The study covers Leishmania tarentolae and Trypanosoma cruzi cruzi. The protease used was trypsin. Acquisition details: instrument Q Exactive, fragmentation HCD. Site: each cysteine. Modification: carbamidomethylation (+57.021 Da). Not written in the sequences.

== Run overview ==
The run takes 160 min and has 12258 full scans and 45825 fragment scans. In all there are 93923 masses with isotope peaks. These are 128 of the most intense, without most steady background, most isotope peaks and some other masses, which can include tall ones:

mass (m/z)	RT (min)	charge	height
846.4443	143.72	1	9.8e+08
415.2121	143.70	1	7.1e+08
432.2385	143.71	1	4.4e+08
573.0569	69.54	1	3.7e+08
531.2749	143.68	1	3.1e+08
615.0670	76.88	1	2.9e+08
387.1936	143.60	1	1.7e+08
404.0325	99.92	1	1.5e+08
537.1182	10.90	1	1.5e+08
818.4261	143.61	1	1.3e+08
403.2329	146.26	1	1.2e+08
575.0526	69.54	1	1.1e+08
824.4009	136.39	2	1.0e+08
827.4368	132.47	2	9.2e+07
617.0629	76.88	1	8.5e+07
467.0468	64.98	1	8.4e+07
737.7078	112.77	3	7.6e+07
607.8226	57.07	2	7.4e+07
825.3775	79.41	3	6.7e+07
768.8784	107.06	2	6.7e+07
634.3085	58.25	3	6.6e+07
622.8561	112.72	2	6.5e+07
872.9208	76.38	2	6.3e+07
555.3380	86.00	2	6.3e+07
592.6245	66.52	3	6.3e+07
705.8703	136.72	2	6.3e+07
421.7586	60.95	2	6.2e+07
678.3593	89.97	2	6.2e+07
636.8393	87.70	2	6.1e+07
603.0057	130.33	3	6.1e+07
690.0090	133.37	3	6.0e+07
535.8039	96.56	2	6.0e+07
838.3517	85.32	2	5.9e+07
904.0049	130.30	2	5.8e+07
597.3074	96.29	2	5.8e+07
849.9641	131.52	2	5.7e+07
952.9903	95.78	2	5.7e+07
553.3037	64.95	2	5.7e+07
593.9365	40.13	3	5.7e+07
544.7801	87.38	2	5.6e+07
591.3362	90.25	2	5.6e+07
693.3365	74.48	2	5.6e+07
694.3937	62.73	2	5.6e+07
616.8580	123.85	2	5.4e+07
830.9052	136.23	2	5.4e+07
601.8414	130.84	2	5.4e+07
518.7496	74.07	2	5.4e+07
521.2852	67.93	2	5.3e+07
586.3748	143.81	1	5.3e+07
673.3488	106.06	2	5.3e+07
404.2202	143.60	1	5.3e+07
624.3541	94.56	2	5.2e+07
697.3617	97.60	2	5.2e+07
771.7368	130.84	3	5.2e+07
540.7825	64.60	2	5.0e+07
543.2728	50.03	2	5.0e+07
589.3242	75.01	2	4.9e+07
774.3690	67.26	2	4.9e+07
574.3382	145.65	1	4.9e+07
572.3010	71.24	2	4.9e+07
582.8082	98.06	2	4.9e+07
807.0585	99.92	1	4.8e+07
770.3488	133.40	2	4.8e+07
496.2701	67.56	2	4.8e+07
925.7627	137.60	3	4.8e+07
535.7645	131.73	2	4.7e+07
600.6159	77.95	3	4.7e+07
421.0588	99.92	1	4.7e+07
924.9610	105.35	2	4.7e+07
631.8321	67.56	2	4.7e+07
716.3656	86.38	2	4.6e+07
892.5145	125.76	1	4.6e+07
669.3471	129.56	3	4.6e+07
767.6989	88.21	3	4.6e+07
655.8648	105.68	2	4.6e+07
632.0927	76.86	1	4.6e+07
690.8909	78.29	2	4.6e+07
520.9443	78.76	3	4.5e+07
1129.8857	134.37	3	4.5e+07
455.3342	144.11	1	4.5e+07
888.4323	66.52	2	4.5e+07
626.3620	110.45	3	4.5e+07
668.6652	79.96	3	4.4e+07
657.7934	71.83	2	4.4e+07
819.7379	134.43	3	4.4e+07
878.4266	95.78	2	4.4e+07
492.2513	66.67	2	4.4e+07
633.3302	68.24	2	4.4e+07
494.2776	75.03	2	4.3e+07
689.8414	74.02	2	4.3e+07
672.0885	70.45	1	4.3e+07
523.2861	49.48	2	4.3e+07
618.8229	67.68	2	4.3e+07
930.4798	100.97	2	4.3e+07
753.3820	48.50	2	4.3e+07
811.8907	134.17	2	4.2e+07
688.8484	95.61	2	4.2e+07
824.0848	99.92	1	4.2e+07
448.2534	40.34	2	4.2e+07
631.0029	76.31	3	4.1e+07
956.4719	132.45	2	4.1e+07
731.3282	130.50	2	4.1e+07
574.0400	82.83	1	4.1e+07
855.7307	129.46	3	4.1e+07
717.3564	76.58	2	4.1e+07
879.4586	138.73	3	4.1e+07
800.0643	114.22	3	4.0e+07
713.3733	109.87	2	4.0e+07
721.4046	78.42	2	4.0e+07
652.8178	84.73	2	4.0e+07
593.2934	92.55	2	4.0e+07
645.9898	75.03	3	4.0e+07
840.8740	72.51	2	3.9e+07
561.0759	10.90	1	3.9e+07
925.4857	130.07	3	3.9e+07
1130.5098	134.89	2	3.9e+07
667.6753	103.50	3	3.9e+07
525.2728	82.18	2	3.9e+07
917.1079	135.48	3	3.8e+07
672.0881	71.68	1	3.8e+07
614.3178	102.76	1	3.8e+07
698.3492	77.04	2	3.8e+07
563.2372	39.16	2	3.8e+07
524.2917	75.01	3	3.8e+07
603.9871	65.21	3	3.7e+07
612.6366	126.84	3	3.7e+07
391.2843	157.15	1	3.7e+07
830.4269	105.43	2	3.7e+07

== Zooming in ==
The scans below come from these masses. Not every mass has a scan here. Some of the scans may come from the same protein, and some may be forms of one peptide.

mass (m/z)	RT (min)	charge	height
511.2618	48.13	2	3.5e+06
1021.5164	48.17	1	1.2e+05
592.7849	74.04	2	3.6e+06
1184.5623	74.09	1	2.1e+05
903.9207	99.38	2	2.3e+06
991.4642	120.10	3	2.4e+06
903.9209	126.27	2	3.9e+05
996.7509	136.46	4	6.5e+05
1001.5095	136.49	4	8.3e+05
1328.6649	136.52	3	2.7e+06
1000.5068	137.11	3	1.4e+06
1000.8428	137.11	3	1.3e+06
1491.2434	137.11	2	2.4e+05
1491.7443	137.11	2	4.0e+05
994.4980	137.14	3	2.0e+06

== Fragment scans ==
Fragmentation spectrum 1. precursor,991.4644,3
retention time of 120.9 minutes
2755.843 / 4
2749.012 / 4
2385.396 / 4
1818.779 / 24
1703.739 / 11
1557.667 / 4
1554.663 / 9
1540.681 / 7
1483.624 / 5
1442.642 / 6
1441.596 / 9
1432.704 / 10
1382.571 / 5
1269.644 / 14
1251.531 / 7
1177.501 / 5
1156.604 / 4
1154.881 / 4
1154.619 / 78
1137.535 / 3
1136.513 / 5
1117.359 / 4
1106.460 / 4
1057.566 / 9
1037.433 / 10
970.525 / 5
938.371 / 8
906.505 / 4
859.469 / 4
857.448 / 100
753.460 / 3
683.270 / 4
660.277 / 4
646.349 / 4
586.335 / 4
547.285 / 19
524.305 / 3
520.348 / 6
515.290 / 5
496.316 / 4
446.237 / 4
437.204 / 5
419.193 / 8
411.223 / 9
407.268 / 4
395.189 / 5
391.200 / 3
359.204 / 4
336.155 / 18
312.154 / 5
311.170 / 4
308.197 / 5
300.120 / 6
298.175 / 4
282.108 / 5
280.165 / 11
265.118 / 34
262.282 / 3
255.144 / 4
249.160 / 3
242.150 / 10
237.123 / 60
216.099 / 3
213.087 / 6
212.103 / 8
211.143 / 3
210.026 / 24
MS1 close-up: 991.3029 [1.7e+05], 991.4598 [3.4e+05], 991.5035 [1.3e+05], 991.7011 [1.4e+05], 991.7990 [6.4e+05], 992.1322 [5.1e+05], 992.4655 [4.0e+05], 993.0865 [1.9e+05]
Peak assignments: {"359.204": "y3+ +SPR", "446.237": "y4+ +S", "547.285": "y5+ +T", "646.349": "y6+ +V", "857.448": "y8+ +PN", "970.525": "y9+ +L", "1057.566": "y10+ +S", "1154.619": "y11+ +P", "1269.644": "y12+ +D", "1432.704": "y13+ +Y", "265.118": "b2+ +TY", "336.155": "b3+ +A", "437.204": "b4+ +T", "683.270": "b6+ +MD", "1441.596": "b12+", "1540.681": "b13+ +V", "1703.739": "b14+ +Y", "1818.779": "b15+ +D", "255.144": "y2-NH3+", "419.193": "b4-H2O+", "237.123": "a2+", "211.143": "int LP", "212.103": "int PN", "213.087": "int DP", "280.165": "int PSL-H2O", "282.108": "int DPS-H2O", "298.175": "int PSL", "300.120": "int DPS", "311.170": "int PNV"}
Top hit: TYATMDVVERCDVYDPSLPNVTSSPR (confidence 99%)
From: Uncharacterized protein (LtaPh_2316300, A0A640KGG8)

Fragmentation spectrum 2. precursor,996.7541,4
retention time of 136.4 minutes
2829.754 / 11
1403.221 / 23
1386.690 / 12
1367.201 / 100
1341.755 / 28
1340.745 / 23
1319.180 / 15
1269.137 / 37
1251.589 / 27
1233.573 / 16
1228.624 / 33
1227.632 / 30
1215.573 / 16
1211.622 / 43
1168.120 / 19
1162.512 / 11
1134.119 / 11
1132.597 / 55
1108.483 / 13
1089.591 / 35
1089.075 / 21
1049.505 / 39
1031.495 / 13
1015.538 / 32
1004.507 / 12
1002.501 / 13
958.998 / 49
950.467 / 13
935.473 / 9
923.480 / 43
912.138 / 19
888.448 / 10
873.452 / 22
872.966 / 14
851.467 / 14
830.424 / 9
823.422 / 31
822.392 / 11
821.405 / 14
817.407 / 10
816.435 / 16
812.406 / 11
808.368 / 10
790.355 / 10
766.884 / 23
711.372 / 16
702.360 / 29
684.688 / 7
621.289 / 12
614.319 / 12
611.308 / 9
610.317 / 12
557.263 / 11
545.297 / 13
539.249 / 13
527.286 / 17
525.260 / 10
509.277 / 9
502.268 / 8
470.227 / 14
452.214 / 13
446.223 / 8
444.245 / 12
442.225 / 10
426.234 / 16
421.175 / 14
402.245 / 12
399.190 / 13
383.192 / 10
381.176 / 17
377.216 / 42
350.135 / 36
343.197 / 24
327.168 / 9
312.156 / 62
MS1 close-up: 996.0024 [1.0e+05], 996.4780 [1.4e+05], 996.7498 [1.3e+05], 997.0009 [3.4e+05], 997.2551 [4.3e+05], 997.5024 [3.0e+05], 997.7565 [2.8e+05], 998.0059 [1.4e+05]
Peak assignments: {"377.216": "y3+ +TTR", "621.289": "y5+ +ED", "821.405": "y7+ +SL", "702.360": "y12++", "766.884": "y13++ +E", "823.422": "y14++ +L", "872.966": "y15++ +V", "923.480": "y16++ +T", "958.998": "y17++ +A", "1015.538": "y18++ +L", "1089.075": "y19++ +F", "1132.597": "y20++ +S", "1168.120": "y21++ +A", "1211.622": "y22++ +S", "1269.137": "y23++ +D", "1367.201": "y25++ +PV", "935.473": "y26+++ +A", "343.197": "b4+", "444.245": "b5+ +T", "545.297": "b6+ +T", "1049.505": "b11+", "1251.589": "b13+ +MA", "1004.507": "y9-NH3+", "1386.690": "y12-NH3+", "426.234": "b5-H2O+", "527.286": "b6-H2O+", "830.424": "b9-H2O+", "1031.495": "b11-H2O+", "1233.573": "b13-H2O+", "312.156": "int PVD", "383.192": "int APVD", "399.190": "int PVDS", "470.227": "int PVDSA"}
Top hit: AAVTTTTTTNSMAPVDSASFLATVLEPERTVSLEDTTR (confidence 99%)
From: Uncharacterized protein (LtaPh_2316300, A0A640KGG8)

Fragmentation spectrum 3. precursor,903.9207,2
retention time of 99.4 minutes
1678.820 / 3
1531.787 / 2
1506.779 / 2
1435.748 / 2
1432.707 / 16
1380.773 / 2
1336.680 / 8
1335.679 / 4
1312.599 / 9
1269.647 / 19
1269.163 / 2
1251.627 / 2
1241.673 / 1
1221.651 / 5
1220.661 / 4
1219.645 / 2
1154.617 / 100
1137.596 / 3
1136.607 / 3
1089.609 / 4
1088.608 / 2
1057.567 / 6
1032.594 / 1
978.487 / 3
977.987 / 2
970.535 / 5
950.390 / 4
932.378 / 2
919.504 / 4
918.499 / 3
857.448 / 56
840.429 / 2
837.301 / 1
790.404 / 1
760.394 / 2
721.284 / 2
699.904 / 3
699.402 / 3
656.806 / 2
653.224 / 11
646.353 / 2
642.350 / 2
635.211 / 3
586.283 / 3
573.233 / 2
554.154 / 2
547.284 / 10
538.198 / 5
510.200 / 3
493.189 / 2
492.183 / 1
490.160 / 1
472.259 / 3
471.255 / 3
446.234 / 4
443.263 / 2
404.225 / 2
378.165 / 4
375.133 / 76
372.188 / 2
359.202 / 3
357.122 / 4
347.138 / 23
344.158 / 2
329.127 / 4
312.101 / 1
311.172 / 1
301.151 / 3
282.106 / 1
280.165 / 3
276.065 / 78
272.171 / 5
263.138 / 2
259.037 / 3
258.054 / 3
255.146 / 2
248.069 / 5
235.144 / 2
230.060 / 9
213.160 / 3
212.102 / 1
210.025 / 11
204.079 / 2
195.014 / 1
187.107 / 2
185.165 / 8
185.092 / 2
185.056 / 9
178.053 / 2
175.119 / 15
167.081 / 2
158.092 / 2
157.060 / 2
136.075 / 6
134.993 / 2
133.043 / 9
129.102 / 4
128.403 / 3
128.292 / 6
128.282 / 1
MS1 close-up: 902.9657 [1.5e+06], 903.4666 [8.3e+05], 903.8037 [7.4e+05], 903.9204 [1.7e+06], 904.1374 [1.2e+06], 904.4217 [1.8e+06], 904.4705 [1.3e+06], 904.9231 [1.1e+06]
Relative to scan 1, the neutral mass is about 1165.54 Da lighter. Recurring here: scan 1's y5+, y6+, y8+, y9+, y10+, y11+, y12+ and y13+. Shifted by that mass: scan 1's b13+ to 375.133 (b3+ here), b14+ to 538.198 (b4+ here), b15+ to 653.224 (b5+ here).
Peak assignments: {"175.119": "y1+ +R", "272.171": "y2+ +P", "359.202": "y3+ +S", "446.234": "y4+ +S", "547.284": "y5+ +T", "646.353": "y6+ +V", "760.394": "y7+ +N", "857.448": "y8+ +P", "970.535": "y9+ +L", "1057.567": "y10+ +S", "1154.617": "y11+ +P", "1269.647": "y12+ +D", "1432.707": "y13+ +Y", "1531.787": "y14+ +V", "276.065": "b2+ +CD", "375.133": "b3+ +V", "538.198": "b4+ +Y", "653.224": "b5+ +D", "837.301": "b7+ +PS", "950.390": "b8+ +L", "158.092": "y1-NH3+", "255.146": "y2-NH3+", "840.429": "y8-NH3+", "1136.607": "y11-H2O+", "1137.596": "y11-NH3+", "1251.627": "y12-H2O+", "258.054": "b2-H2O+", "357.122": "b3-H2O+", "635.211": "b5-H2O+", "932.378": "b8-H2O+", "133.043": "a1+", "248.069": "a2+", "347.138": "a3+", "510.200": "a4+", "167.081": "int PS-H2O", "185.092": "int PS", "212.102": "int PN", "235.144": "int VY-CO", "263.138": "int VY", "311.172": "int PNV", "378.165": "int DVY", "136.075": "imm Y"}
Top hit: CDVYDPSLPNVTSSPR (confidence 99%)
From: Uncharacterized protein (LtaPh_2316300, A0A640KGG8)
Likely also present: KGDAVDMGLSSQLVSAAR (2+), giving b3+ 301.151, b4+ 372.188, y4+ 404.225, b5+ 471.255, b6+ 586.283, y9+ 918.499, y11+ 1088.608, y12+ 1219.645

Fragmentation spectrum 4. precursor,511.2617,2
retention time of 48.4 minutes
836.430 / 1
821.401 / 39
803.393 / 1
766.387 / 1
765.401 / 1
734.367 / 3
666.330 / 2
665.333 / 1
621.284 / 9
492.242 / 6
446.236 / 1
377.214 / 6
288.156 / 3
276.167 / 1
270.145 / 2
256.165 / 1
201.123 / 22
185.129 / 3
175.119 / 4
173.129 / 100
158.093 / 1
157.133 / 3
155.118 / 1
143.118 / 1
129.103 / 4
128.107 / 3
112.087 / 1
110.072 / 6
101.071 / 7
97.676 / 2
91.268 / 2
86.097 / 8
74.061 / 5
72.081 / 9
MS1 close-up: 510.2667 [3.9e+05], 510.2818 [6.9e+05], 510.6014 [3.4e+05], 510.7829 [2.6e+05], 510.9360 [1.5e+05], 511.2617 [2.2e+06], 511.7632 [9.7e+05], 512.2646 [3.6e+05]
Against scan 2, this peptide measures about 2962.48 Da lighter. Recurring here: scan 2's y3+, y5+ and y7+.
Peak assignments: {"175.119": "y1+ +R", "276.167": "y2+ +T", "377.214": "y3+ +T", "492.242": "y4+ +D", "621.284": "y5+ +E", "734.367": "y6+ +L", "821.401": "y7+ +S", "201.123": "b2+ +TV", "288.156": "b3+ +S", "158.093": "y1-NH3+", "803.393": "y7-H2O+", "270.145": "b3-H2O+", "74.061": "a1+", "173.129": "a2+", "72.081": "imm V", "86.097": "imm L/I", "112.087": "imm R-NH3"}
Top hit: TVSLEDTTR (confidence 99%)
From: Uncharacterized protein (LtaPh_2316300, A0A640KGG8)

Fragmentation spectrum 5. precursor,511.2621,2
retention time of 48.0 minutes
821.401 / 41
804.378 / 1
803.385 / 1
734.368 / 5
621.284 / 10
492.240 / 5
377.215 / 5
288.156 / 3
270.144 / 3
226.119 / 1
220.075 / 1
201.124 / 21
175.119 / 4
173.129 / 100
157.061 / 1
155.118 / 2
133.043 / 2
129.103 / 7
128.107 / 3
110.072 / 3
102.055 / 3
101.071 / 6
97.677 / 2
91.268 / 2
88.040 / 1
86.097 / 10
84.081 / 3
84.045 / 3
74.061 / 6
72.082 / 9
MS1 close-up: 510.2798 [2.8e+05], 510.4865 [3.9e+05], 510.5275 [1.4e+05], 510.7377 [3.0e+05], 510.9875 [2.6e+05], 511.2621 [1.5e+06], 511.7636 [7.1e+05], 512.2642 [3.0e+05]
Same precursor as scan 4 and at about the same time. Shared peaks include that scan's b2+, b3+, y1+, y3+, y4+, y5+, y6+ and y7+.
Peak assignments: {"175.119": "y1+ +R", "377.215": "y3+ +TT", "492.240": "y4+ +D", "621.284": "y5+ +E", "734.368": "y6+ +L", "821.401": "y7+ +S", "201.124": "b2+ +TV", "288.156": "b3+ +S", "803.385": "y7-H2O+", "804.378": "y7-NH3+", "270.144": "b3-H2O+", "74.061": "a1+", "173.129": "a2+", "72.082": "imm V", "84.045": "imm E-H2O", "86.097": "imm L/I", "88.040": "imm D", "102.055": "imm E"}
Top hit: TVSLEDTTR (confidence 99%)
From: Uncharacterized protein (LtaPh_2316300, A0A640KGG8)

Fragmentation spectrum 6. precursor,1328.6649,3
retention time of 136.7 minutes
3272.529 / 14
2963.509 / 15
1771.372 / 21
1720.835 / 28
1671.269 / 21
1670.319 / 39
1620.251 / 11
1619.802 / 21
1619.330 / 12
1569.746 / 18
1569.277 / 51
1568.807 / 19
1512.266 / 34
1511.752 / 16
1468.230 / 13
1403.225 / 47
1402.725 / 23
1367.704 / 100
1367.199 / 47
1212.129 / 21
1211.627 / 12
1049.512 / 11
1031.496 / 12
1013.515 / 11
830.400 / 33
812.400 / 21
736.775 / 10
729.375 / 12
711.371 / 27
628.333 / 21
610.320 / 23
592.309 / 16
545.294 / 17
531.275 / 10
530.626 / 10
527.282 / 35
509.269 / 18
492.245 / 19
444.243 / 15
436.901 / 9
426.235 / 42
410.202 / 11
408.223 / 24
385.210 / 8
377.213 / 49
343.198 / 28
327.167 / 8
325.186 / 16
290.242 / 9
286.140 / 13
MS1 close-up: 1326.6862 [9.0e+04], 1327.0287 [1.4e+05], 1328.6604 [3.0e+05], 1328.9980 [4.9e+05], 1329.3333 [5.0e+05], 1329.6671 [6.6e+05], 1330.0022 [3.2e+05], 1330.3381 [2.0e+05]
The same neutral mass as scan 2, at another charge and at about the same time. The peaks in common include that scan's b4+, b5+, b6+, b11+, y3+, y22++ and y25++.
Peak assignments: {"377.213": "y3+ +TTR", "492.245": "y4+ +D", "1211.627": "y22++", "1367.199": "y25++ +PVD", "1402.725": "y26++ +A", "1468.230": "y27++ +M", "1511.752": "y28++ +S", "1568.807": "y29++ +N", "1619.330": "y30++ +T", "343.198": "b4+", "444.243": "b5+ +T", "545.294": "b6+ +T", "1049.512": "b11+", "1720.835": "b18+", "2963.509": "b29+", "325.186": "b4-H2O+", "426.235": "b5-H2O+", "527.282": "b6-H2O+", "628.333": "b7-H2O+", "729.375": "b8-H2O+", "1031.496": "b11-H2O+", "1212.129": "y22++ isotope", "1367.704": "y25++ isotope", "1403.225": "y26++ isotope", "1512.266": "y28++ isotope"}
Top hit: AAVTTTTTTNSMAPVDSASFLATVLEPERTVSLEDTTR (confidence 90%)
From: Uncharacterized protein (LtaPh_2316300, A0A640KGG8)

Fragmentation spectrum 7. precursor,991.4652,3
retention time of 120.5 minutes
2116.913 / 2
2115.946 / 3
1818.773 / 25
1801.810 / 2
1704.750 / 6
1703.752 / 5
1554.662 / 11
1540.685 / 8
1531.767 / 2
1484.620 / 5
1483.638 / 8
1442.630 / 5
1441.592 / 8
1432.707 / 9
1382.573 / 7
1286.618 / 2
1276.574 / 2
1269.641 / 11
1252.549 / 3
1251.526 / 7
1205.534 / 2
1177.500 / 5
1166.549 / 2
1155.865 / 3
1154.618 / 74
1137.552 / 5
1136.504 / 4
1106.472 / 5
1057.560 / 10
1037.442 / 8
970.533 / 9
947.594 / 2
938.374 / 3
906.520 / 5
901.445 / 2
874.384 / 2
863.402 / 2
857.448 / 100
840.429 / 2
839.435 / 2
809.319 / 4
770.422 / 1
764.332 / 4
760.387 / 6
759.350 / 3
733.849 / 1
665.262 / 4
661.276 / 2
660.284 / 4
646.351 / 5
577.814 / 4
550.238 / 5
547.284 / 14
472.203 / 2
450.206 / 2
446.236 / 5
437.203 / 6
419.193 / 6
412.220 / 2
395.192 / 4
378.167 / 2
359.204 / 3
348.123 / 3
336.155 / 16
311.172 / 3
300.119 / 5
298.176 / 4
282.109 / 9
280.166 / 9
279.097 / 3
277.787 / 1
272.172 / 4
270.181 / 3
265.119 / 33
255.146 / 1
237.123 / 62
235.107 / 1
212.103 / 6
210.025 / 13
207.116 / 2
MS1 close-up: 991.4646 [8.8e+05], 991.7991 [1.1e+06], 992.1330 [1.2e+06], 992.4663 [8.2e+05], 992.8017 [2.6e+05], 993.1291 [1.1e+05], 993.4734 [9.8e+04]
The same precursor as scan 1 and at about the same time. Shared peaks include that scan's y5+, y6+, y8+, y9+, y10+, y11+, y12+ and y13+.
Peak assignments: {"272.172": "y2+ +PR", "359.204": "y3+ +S", "446.236": "y4+ +S", "547.284": "y5+ +T", "646.351": "y6+ +V", "760.387": "y7+ +N", "857.448": "y8+ +P", "970.533": "y9+ +L", "1057.560": "y10+ +S", "1154.618": "y11+ +P", "577.814": "y11++", "1269.641": "y12+ +D", "1432.707": "y13+ +Y", "1531.767": "y14+ +V", "265.119": "b2+ +TY", "336.155": "b3+ +A", "437.203": "b4+ +T", "1166.549": "b10+", "1540.685": "b13+ +CDV", "1703.752": "b14+ +Y", "1818.773": "b15+ +D", "2115.946": "b18+ +PSL", "255.146": "y2-NH3+", "839.435": "y8-H2O+", "840.429": "y8-NH3+", "419.193": "b4-H2O+", "550.238": "b5-H2O+", "665.262": "b6-H2O+", "764.332": "b7-H2O+", "863.402": "b8-H2O+", "237.123": "a2+", "212.103": "int PN", "235.107": "int YA", "279.097": "int YD", "280.166": "int PSL-H2O", "282.109": "int DPS-H2O", "298.176": "int PSL", "300.119": "int DPS", "311.172": "int PNV", "348.123": "int TMD", "378.167": "int DVY", "412.220": "int SLPN", "1704.750": "b14+ isotope"}
Top hit: TYATMDVVERCDVYDPSLPNVTSSPR (confidence 99%)
From: Uncharacterized protein (LtaPh_2316300, A0A640KGG8)

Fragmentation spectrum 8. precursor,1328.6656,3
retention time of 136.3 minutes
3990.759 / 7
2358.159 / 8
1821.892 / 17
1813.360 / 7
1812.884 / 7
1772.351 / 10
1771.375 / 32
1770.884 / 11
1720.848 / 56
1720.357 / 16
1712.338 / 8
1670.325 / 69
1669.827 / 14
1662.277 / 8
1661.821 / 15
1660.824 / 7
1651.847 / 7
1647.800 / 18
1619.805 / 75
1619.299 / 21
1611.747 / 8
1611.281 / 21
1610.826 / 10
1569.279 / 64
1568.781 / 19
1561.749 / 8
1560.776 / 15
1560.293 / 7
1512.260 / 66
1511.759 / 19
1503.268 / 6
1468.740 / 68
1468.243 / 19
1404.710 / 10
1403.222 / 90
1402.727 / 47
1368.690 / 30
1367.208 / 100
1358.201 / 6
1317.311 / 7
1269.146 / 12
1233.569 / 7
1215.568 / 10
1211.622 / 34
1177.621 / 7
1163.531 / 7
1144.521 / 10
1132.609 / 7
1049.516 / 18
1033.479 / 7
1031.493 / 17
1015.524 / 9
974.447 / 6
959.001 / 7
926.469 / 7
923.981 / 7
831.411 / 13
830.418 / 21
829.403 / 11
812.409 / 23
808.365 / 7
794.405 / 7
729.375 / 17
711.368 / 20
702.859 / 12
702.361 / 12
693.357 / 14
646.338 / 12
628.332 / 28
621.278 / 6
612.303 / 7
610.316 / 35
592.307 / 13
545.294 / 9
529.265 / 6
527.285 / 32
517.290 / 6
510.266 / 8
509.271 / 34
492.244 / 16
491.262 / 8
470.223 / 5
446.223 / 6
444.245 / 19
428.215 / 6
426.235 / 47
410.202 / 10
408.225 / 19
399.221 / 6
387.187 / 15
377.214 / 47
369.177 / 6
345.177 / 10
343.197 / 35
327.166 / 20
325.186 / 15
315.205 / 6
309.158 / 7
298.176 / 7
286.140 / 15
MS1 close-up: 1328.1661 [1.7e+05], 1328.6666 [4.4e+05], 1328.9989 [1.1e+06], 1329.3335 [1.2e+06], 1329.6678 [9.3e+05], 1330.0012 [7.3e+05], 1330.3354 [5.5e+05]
Same precursor as scan 6 and at about the same time. Shared peaks include scan 6's y4+, y22++, y25++, y26++, y27++, y28++, y29++ and y30++.
Peak assignments: {"377.214": "y3+ +TTR", "492.244": "y4+ +D", "621.278": "y5+ +E", "1177.621": "y10+", "702.361": "y12++ +PE", "959.001": "y17++", "1132.609": "y20++ +SFL", "1211.622": "y22++ +SA", "1269.146": "y23++ +D", "1367.208": "y25++ +PV", "1402.727": "y26++ +A", "1468.243": "y27++ +M", "1511.759": "y28++ +S", "1568.781": "y29++ +N", "1619.299": "y30++ +T", "1669.827": "y31++ +T", "1720.357": "y32++ +T", "1770.884": "y33++ +T", "343.197": "b4+", "444.245": "b5+ +T", "545.294": "b6+ +T", "646.338": "b7+ +T", "1049.516": "b11+", "693.357": "y12-H2O++", "1358.201": "y25-H2O++", "1503.268": "y28-NH3++", "1660.824": "y31-H2O++", "1812.884": "y34-NH3++", "325.186": "b4-H2O+", "426.235": "b5-H2O+", "527.285": "b6-H2O+", "628.332": "b7-H2O+", "729.375": "b8-H2O+", "830.418": "b9-H2O+", "1031.493": "b11-H2O+", "1163.531": "b12-NH3+", "1233.569": "b13-H2O+", "315.205": "a4+", "470.223": "int PVDSA", "702.859": "y12++ isotope", "1403.222": "y26++ isotope", "1512.260": "y28++ isotope", "1569.279": "y29++ isotope", "1619.805": "y30++ isotope", "1720.848": "y32++ isotope", "1771.375": "y33++ isotope"}
Top hit: AAVTTTTTTNSMAPVDSASFLATVLEPERTVSLEDTTR (confidence 99%)
From: Uncharacterized protein (LtaPh_2316300, A0A640KGG8)

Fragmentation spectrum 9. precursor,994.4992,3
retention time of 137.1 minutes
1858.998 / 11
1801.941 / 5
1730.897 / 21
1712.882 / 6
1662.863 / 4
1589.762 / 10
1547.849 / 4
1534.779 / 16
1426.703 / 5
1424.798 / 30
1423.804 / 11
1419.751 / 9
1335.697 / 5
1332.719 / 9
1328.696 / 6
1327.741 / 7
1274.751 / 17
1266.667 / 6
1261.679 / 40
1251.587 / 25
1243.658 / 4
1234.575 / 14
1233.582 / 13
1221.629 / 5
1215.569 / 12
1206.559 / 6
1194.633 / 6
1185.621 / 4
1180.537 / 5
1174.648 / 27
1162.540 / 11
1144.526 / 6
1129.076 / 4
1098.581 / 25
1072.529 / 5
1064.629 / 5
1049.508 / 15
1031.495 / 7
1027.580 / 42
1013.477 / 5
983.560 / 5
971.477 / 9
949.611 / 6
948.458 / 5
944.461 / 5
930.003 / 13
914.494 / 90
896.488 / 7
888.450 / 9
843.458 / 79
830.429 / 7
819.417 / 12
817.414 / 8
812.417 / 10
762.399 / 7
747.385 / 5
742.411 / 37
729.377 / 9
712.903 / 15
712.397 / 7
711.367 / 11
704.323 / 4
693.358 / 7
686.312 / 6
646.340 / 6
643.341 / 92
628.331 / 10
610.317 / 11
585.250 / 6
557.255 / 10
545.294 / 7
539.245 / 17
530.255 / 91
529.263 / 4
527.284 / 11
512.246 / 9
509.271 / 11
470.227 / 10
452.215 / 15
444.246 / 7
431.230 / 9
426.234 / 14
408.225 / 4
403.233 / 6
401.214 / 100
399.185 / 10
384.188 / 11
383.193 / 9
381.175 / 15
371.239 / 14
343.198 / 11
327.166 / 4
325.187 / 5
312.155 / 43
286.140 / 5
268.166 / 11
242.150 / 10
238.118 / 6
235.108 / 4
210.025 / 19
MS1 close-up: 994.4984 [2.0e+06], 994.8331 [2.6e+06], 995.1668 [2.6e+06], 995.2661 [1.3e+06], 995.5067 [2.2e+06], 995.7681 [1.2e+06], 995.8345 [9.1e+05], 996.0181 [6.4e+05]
Compared with scan 6, the neutral mass is about 1002.50 Da lighter. Shared peaks include that scan's b4+, b5+, b6+ and b11+.
Peak assignments: {"401.214": "y3+ +PER", "530.255": "y4+ +E", "643.341": "y5+ +L", "742.411": "y6+ +V", "843.458": "y7+ +T", "914.494": "y8+ +A", "1027.580": "y9+ +L", "1174.648": "y10+ +F", "1261.679": "y11+ +S", "1332.719": "y12+ +A", "1419.751": "y13+ +S", "1534.779": "y14+ +D", "1730.897": "y16+ +PV", "1801.941": "y17+ +A", "242.150": "b3+ +AAV", "343.198": "b4+ +T", "444.246": "b5+ +T", "545.294": "b6+ +T", "646.340": "b7+ +T", "747.385": "b8+ +T", "1049.508": "b11+ +TNS", "1251.587": "b13+ +MA", "384.188": "y3-NH3+", "512.246": "y4-H2O+", "896.488": "y8-H2O+", "1243.658": "y11-H2O+", "1712.882": "y16-H2O+", "325.187": "b4-H2O+", "426.234": "b5-H2O+", "527.284": "b6-H2O+", "628.331": "b7-H2O+", "729.377": "b8-H2O+", "830.429": "b9-H2O+", "944.461": "b10-H2O+", "1031.495": "b11-H2O+", "1162.540": "b12-H2O+", "1233.582": "b13-H2O+", "235.108": "int SF", "268.166": "int APV", "312.155": "int PVD", "383.193": "int APVD", "399.185": "int PVDS", "470.227": "int PVDSA", "557.255": "int PVDSAS", "1234.575": "b13-H2O+ isotope"}
Top hit: AAVTTTTTTNSMAPVDSASFLATVLEPER (confidence 99%)
From: Uncharacterized protein (LtaPh_2316300, A0A640KGG8)

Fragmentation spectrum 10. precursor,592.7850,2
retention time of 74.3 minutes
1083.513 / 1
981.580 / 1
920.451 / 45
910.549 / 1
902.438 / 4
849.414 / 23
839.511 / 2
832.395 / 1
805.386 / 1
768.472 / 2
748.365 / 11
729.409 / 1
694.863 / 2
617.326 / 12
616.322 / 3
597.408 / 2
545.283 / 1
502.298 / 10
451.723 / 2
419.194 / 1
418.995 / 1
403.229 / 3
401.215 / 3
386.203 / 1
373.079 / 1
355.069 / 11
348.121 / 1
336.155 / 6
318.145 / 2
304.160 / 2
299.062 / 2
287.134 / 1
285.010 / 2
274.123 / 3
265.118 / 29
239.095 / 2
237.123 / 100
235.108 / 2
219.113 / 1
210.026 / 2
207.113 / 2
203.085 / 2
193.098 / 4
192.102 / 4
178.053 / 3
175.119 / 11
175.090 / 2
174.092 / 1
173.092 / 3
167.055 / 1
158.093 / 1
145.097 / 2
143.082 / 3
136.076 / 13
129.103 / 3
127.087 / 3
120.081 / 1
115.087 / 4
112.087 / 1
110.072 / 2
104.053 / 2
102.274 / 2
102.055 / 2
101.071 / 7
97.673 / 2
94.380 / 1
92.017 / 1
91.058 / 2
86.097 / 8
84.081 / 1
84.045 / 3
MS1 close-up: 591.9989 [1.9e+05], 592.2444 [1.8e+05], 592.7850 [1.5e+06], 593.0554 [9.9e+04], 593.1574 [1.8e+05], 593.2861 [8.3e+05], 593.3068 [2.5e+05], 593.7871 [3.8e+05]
Peak assignments: {"175.119": "y1+ +R", "304.160": "y2+ +E", "403.229": "y3+ +V", "502.298": "y4+ +V", "617.326": "y5+ +D", "748.365": "y6+ +M", "849.414": "y7+ +T", "920.451": "y8+ +A", "1083.513": "y9+ +Y", "265.118": "b2+ +TY", "336.155": "b3+ +A", "158.093": "y1-NH3+", "287.134": "y2-NH3+", "386.203": "y3-NH3+", "832.395": "y7-NH3+", "902.438": "y8-H2O+", "451.723": "y8-H2O++", "318.145": "b3-H2O+", "419.194": "b4-H2O+", "237.123": "a2+", "145.097": "int AT-CO", "173.092": "int AT", "207.113": "int YA-CO", "235.108": "int YA", "348.121": "int TMD", "84.045": "imm E-H2O", "102.055": "imm E", "104.053": "imm M", "112.087": "imm R-NH3", "136.076": "imm Y"}
Top hit: TYATMDVVER (confidence 99%)
From: Uncharacterized protein (LtaPh_2316300, A0A640KGG8)

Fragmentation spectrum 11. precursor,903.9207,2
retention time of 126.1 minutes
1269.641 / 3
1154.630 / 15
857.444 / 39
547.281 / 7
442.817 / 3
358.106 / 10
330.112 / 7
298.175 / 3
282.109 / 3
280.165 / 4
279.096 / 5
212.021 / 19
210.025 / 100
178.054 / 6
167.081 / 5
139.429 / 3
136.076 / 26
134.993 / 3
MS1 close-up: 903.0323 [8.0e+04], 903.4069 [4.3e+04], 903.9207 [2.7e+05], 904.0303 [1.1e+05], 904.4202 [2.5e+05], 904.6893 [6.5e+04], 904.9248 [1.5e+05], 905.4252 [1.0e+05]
The same precursor as scan 3, but 27 min later. Recurring here: that scan's y5+, y8+, y11+ and y12+.
Peak assignments: {"547.281": "y5+", "857.444": "y8+ +PNV", "1154.630": "y11+ +PSL", "1269.641": "y12+ +D", "280.165": "int PSL-H2O", "298.175": "int PSL", "136.076": "imm Y"}
Top hit: CDVYDPSLPNVTSSPR (confidence 90%)
From: Uncharacterized protein (LtaPh_2316300, A0A640KGG8)

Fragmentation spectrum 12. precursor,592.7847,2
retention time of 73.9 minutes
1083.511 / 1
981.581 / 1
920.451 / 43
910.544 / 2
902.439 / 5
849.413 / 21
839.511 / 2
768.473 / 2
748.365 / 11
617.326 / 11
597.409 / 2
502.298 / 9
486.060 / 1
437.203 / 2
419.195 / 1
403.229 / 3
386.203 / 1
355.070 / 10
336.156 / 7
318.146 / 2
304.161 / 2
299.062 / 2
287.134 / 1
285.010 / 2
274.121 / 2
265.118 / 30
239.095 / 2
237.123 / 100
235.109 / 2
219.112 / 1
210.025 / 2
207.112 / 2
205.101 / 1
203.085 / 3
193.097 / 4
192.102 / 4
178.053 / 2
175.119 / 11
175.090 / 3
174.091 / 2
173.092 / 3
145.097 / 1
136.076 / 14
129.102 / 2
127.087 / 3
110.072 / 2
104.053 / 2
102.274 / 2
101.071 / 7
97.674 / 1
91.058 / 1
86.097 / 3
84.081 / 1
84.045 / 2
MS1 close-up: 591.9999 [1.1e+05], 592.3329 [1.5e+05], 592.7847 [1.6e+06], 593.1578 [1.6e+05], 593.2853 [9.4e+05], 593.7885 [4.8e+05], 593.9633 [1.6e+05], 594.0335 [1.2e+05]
The same precursor as scan 10 and at about the same time. Shared peaks include that scan's y2+, y3+, y4+, y5+, y6+, y7+, y8+ and y9+.
Peak assignments: {"175.119": "y1+ +R", "304.161": "y2+ +E", "403.229": "y3+ +V", "502.298": "y4+ +V", "617.326": "y5+ +D", "748.365": "y6+ +M", "849.413": "y7+ +T", "920.451": "y8+ +A", "1083.511": "y9+ +Y", "265.118": "b2+ +TY", "336.156": "b3+ +A", "437.203": "b4+ +T", "287.134": "y2-NH3+", "386.203": "y3-NH3+", "902.439": "y8-H2O+", "318.146": "b3-H2O+", "419.195": "b4-H2O+", "237.123": "a2+", "145.097": "int AT-CO", "173.092": "int AT", "207.112": "int YA-CO", "235.109": "int YA", "84.045": "imm E-H2O", "104.053": "imm M", "136.076": "imm Y"}
Top hit: TYATMDVVER (confidence 99%)
From: Uncharacterized protein (LtaPh_2316300, A0A640KGG8)

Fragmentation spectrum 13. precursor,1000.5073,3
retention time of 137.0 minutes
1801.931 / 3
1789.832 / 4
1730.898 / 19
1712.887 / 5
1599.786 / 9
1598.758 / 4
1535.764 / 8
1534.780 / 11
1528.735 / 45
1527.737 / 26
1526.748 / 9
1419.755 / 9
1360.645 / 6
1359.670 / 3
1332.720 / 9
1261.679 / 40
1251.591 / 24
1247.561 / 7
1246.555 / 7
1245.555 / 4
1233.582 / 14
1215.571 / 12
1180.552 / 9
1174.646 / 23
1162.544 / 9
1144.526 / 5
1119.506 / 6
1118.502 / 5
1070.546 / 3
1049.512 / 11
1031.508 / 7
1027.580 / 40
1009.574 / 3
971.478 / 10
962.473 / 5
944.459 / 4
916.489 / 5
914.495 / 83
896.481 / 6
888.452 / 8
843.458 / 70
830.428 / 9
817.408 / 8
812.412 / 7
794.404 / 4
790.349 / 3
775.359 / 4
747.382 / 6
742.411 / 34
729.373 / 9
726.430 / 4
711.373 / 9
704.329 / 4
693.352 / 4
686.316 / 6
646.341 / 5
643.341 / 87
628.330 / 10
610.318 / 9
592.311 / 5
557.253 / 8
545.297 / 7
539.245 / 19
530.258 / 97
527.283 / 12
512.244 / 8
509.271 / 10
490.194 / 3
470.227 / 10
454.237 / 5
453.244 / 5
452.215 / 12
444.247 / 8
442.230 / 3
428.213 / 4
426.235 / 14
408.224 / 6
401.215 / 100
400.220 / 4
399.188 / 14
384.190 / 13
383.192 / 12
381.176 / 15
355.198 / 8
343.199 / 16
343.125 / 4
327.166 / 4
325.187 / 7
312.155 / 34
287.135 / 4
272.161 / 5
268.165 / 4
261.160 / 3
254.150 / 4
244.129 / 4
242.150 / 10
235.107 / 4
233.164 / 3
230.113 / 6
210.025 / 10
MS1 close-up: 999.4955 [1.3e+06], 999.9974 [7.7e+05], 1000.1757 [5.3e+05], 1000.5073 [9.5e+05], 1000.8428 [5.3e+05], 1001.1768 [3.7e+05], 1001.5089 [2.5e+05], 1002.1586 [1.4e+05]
Peak assignments: {"401.215": "y3+ +PER", "530.258": "y4+ +E", "643.341": "y5+ +L", "742.411": "y6+ +V", "843.458": "y7+ +T", "914.495": "y8+ +A", "1027.580": "y9+ +L", "1174.646": "y10+ +F", "1261.679": "y11+ +S", "1332.720": "y12+ +A", "1419.755": "y13+ +S", "1534.780": "y14+ +D", "1730.898": "y16+ +PV", "1801.931": "y17+ +A", "242.150": "b3+ +AAV", "343.199": "b4+ +T", "444.247": "b5+ +T", "545.297": "b6+ +T", "646.341": "b7+ +T", "747.382": "b8+ +T", "962.473": "b10+ +TN", "1049.512": "b11+ +S", "287.135": "y2-NH3+", "384.190": "y3-NH3+", "512.244": "y4-H2O+", "896.481": "y8-H2O+", "1009.574": "y9-H2O+", "1712.887": "y16-H2O+", "325.187": "b4-H2O+", "426.235": "b5-H2O+", "527.283": "b6-H2O+", "628.330": "b7-H2O+", "729.373": "b8-H2O+", "830.428": "b9-H2O+", "1031.508": "b11-H2O+", "233.164": "int FL-CO", "235.107": "int SF", "254.150": "int AVT-H2O", "261.160": "int FL", "268.165": "int APV", "272.161": "int AVT", "312.155": "int PVD", "383.192": "int APVD", "399.188": "int PVDS", "470.227": "int PVDSA"}
Top hit: AAVTTTTTTNSM(ox)APVDSASFLATVLEPER as its M+2 isotope (confidence 65%); else AAVTTTTTTNSMAP(ox)VDSASFLATVLEPER as its M+2 isotope (confidence 25%)
The fragments leave the site open.
From: Uncharacterized protein (LtaPh_2316300, A0A640KGG8)

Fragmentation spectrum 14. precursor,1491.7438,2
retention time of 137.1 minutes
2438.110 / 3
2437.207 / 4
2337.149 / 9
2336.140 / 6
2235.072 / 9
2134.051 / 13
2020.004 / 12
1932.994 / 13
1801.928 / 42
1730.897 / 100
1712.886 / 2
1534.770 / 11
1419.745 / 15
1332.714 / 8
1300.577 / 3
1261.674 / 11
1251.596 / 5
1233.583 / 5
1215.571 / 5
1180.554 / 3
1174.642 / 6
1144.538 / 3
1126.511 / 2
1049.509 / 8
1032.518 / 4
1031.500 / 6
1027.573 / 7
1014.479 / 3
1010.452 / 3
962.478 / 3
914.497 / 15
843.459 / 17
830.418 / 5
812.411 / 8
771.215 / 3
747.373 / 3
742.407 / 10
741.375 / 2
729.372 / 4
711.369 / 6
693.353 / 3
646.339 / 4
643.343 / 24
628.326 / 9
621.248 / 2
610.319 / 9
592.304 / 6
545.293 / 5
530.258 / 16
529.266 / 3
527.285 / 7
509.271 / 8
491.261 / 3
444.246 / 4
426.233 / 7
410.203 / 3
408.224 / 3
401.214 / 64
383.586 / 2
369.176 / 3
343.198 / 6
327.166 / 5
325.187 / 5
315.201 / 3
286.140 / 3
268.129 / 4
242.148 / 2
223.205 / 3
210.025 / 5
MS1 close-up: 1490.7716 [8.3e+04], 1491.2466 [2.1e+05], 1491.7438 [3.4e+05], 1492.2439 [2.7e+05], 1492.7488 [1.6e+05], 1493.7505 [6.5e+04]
Peak assignments: {"401.214": "y3+ +PER", "530.258": "y4+ +E", "643.343": "y5+ +L", "742.407": "y6+ +V", "843.459": "y7+ +T", "914.497": "y8+ +A", "1027.573": "y9+ +L", "1174.642": "y10+ +F", "1261.674": "y11+ +S", "1332.714": "y12+ +A", "1419.745": "y13+ +S", "1534.770": "y14+ +D", "1730.897": "y16+ +PV", "1801.928": "y17+ +A", "1932.994": "y18+ +M", "2020.004": "y19+ +S", "2134.051": "y20+ +N", "2235.072": "y21+ +T", "2336.140": "y22+ +T", "2437.207": "y23+ +T", "242.148": "b3+ +AAV", "343.198": "b4+ +T", "444.246": "b5+ +T", "545.293": "b6+ +T", "646.339": "b7+ +T", "962.478": "b10+ +TTN", "1049.509": "b11+ +S", "1180.554": "b12+ +M", "1251.596": "b13+ +A", "1712.886": "y16-H2O+", "325.187": "b4-H2O+", "426.233": "b5-H2O+", "527.285": "b6-H2O+", "628.326": "b7-H2O+", "729.372": "b8-H2O+", "830.418": "b9-H2O+", "1031.500": "b11-H2O+", "1233.583": "b13-H2O+", "315.201": "a4+", "2337.149": "y22+ isotope"}
Top hit: AAVTTTTTTNSMAPVDSASFLATVLEPER as its M+1 isotope (confidence 99%)
From: Uncharacterized protein (LtaPh_2316300, A0A640KGG8)

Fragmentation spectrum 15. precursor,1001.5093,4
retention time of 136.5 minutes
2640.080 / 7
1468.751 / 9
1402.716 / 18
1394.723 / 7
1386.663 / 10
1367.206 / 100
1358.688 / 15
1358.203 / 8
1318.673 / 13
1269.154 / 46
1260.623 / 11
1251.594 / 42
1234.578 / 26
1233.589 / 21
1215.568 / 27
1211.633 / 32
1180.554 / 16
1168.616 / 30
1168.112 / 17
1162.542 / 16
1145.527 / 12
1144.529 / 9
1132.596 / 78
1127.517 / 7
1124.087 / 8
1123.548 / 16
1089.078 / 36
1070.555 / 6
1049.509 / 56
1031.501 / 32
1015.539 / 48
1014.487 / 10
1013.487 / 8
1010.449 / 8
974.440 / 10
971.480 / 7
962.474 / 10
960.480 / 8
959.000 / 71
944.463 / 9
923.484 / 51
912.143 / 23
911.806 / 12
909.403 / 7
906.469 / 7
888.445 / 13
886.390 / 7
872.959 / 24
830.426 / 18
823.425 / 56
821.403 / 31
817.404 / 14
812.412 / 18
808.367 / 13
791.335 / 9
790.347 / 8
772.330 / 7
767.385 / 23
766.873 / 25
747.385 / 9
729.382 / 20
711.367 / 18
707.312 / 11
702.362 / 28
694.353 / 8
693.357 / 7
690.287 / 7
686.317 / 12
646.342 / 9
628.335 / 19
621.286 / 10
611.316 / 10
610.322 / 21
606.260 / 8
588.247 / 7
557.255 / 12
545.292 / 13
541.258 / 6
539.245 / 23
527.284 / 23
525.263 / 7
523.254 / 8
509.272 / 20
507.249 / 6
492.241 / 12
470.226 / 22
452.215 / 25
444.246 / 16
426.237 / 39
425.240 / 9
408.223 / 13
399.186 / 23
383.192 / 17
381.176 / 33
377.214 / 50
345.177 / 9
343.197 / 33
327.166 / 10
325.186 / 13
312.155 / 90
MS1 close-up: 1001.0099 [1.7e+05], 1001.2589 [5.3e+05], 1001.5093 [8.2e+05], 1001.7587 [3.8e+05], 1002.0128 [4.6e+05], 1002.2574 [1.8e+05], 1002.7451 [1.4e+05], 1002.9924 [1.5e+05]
Peak assignments: {"377.214": "y3+ +TTR", "492.241": "y4+ +D", "621.286": "y5+ +E", "821.403": "y7+ +SL", "702.362": "y12++", "766.873": "y13++ +E", "823.425": "y14++ +L", "872.959": "y15++ +V", "923.484": "y16++ +T", "959.000": "y17++ +A", "1015.539": "y18++ +L", "1089.078": "y19++ +F", "1132.596": "y20++ +S", "1168.112": "y21++ +A", "1211.633": "y22++ +S", "1269.154": "y23++ +D", "1318.673": "y24++ +V", "1367.206": "y25++ +P", "911.806": "y25+++", "1402.716": "y26++ +A", "343.197": "b4+", "444.246": "b5+ +T", "545.292": "b6+ +T", "646.342": "b7+ +T", "747.385": "b8+ +T", "962.474": "b10+ +TN", "1049.509": "b11+ +S", "693.357": "y12-H2O++", "1124.087": "y20-NH3++", "1260.623": "y23-NH3++", "1358.203": "y25-H2O++", "1358.688": "y25-NH3++", "325.186": "b4-H2O+", "426.237": "b5-H2O+", "527.284": "b6-H2O+", "628.335": "b7-H2O+", "729.382": "b8-H2O+", "830.426": "b9-H2O+", "944.463": "b10-H2O+", "1031.501": "b11-H2O+", "312.155": "int PVD", "383.192": "int APVD", "399.186": "int PVDS", "470.226": "int PVDSA", "557.255": "int PVDSAS", "912.143": "y25+++ isotope", "1168.616": "y21++ isotope"}
Top hit: AAVTTTTTTNSM(ox)APVDSASFLATVLEPERTVSLEDTTR as its M+3 isotope (confidence 80%); else AAVTTTTTTNSMAP(ox)VDSASFLATVLEPERTVSLEDTTR as its M+3 isotope (confidence 10%)
The fragments leave the site open.
From: Uncharacterized protein (LtaPh_2316300, A0A640KGG8)

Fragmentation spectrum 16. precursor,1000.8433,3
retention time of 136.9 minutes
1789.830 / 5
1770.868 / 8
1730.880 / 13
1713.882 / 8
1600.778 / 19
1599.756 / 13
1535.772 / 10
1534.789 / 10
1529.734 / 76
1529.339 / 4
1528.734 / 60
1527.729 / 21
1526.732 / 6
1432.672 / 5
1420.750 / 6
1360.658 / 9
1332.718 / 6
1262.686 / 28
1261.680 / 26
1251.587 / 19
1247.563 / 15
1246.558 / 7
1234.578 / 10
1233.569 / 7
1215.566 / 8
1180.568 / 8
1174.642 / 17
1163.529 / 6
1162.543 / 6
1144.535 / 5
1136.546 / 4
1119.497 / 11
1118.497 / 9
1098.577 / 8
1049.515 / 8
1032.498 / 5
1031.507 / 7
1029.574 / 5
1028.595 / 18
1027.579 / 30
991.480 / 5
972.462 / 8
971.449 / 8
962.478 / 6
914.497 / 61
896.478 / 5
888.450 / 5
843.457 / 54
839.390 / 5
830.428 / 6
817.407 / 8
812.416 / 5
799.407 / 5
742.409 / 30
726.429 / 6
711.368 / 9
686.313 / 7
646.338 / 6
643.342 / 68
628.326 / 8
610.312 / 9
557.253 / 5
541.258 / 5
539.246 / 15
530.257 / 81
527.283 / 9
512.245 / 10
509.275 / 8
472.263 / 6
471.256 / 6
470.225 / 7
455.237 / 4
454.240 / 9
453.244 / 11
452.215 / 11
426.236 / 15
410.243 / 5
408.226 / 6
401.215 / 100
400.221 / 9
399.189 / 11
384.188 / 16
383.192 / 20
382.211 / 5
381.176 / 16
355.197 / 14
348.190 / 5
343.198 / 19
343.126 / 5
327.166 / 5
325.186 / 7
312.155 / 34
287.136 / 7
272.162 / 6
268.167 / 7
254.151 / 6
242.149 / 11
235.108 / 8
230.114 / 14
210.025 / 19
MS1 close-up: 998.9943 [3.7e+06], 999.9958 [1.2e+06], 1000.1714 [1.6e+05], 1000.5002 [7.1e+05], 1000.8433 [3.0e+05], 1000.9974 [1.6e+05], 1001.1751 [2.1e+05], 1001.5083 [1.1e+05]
Peak assignments: {"401.215": "y3+ +PER", "530.257": "y4+ +E", "643.342": "y5+ +L", "742.409": "y6+ +V", "843.457": "y7+ +T", "914.497": "y8+ +A", "1027.579": "y9+ +L", "1174.642": "y10+ +F", "1261.680": "y11+ +S", "1332.718": "y12+ +A", "1534.789": "y14+ +DS", "242.149": "b3+ +AAV", "343.198": "b4+ +T", "646.338": "b7+ +TTT", "962.478": "b10+ +TTN", "1049.515": "b11+ +S", "1251.587": "b13+ +MA", "287.136": "y2-NH3+", "384.188": "y3-NH3+", "512.245": "y4-H2O+", "896.478": "y8-H2O+", "325.186": "b4-H2O+", "426.236": "b5-H2O+", "527.283": "b6-H2O+", "628.326": "b7-H2O+", "830.428": "b9-H2O+", "1031.507": "b11-H2O+", "1162.543": "b12-H2O+", "1163.529": "b12-NH3+", "1233.569": "b13-H2O+", "235.108": "int SF", "254.151": "int AVT-H2O", "272.162": "int AVT", "348.190": "int SFL", "399.189": "int AP(ox)VD", "1234.578": "b13-H2O+ isotope", "1262.686": "y11+ isotope"}
Top hit: AAVTTTTTTNSMAP(ox)VDSASFLATVLEPER as its M+3 isotope (confidence 45%); else AAVTTTTTTNSM(ox)APVDSASFLATVLEPER as its M+3 isotope (confidence 40%)
The fragments leave the site open.
From: Uncharacterized protein (LtaPh_2316300, A0A640KGG8)

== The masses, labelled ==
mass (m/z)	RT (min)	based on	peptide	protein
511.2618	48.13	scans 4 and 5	TVSLEDTTR	Uncharacterized protein (A0A640KGG8)
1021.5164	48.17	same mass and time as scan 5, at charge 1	TVSLEDTTR	Uncharacterized protein (A0A640KGG8)
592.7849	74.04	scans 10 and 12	TYATMDVVER	Uncharacterized protein (A0A640KGG8)
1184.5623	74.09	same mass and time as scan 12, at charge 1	TYATMDVVER	Uncharacterized protein (A0A640KGG8)
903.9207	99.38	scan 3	CDVYDPSLPNVTSSPR	Uncharacterized protein (A0A640KGG8)
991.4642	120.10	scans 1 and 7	TYATMDVVERCDVYDPSLPNVTSSPR	Uncharacterized protein (A0A640KGG8)
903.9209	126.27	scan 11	CDVYDPSLPNVTSSPR	Uncharacterized protein (A0A640KGG8)
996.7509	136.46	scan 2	AAVTTTTTTNSMAPVDSASFLATVLEPERTVSLEDTTR	Uncharacterized protein (A0A640KGG8)
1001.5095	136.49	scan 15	AAVTTTTTTNSM(ox)APVDSASFLATVLEPERTVSLEDTTR as its M+3 isotope (site uncertain)	Uncharacterized protein (A0A640KGG8)
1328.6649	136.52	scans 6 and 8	AAVTTTTTTNSMAPVDSASFLATVLEPERTVSLEDTTR	Uncharacterized protein (A0A640KGG8)
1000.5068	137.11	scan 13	AAVTTTTTTNSM(ox)APVDSASFLATVLEPER as its M+2 isotope (site uncertain)	Uncharacterized protein (A0A640KGG8)
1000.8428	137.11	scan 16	AAVTTTTTTNSMAP(ox)VDSASFLATVLEPER as its M+3 isotope (site uncertain)	Uncharacterized protein (A0A640KGG8)
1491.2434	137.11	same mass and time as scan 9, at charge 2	AAVTTTTTTNSMAPVDSASFLATVLEPER	Uncharacterized protein (A0A640KGG8)
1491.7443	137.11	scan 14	AAVTTTTTTNSMAPVDSASFLATVLEPER as its M+1 isotope	Uncharacterized protein (A0A640KGG8)
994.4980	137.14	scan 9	AAVTTTTTTNSMAPVDSASFLATVLEPER	Uncharacterized protein (A0A640KGG8)

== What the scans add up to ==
- Scans 1, 2, 3, 4, 5, 6, 7, 8, 9, 10, 11, 12, 13, 14, 15 and 16: 6 peptides of Uncharacterized protein (LtaPh_2316300, A0A640KGG8). These scans cover residues 81-144 of its 778 residues.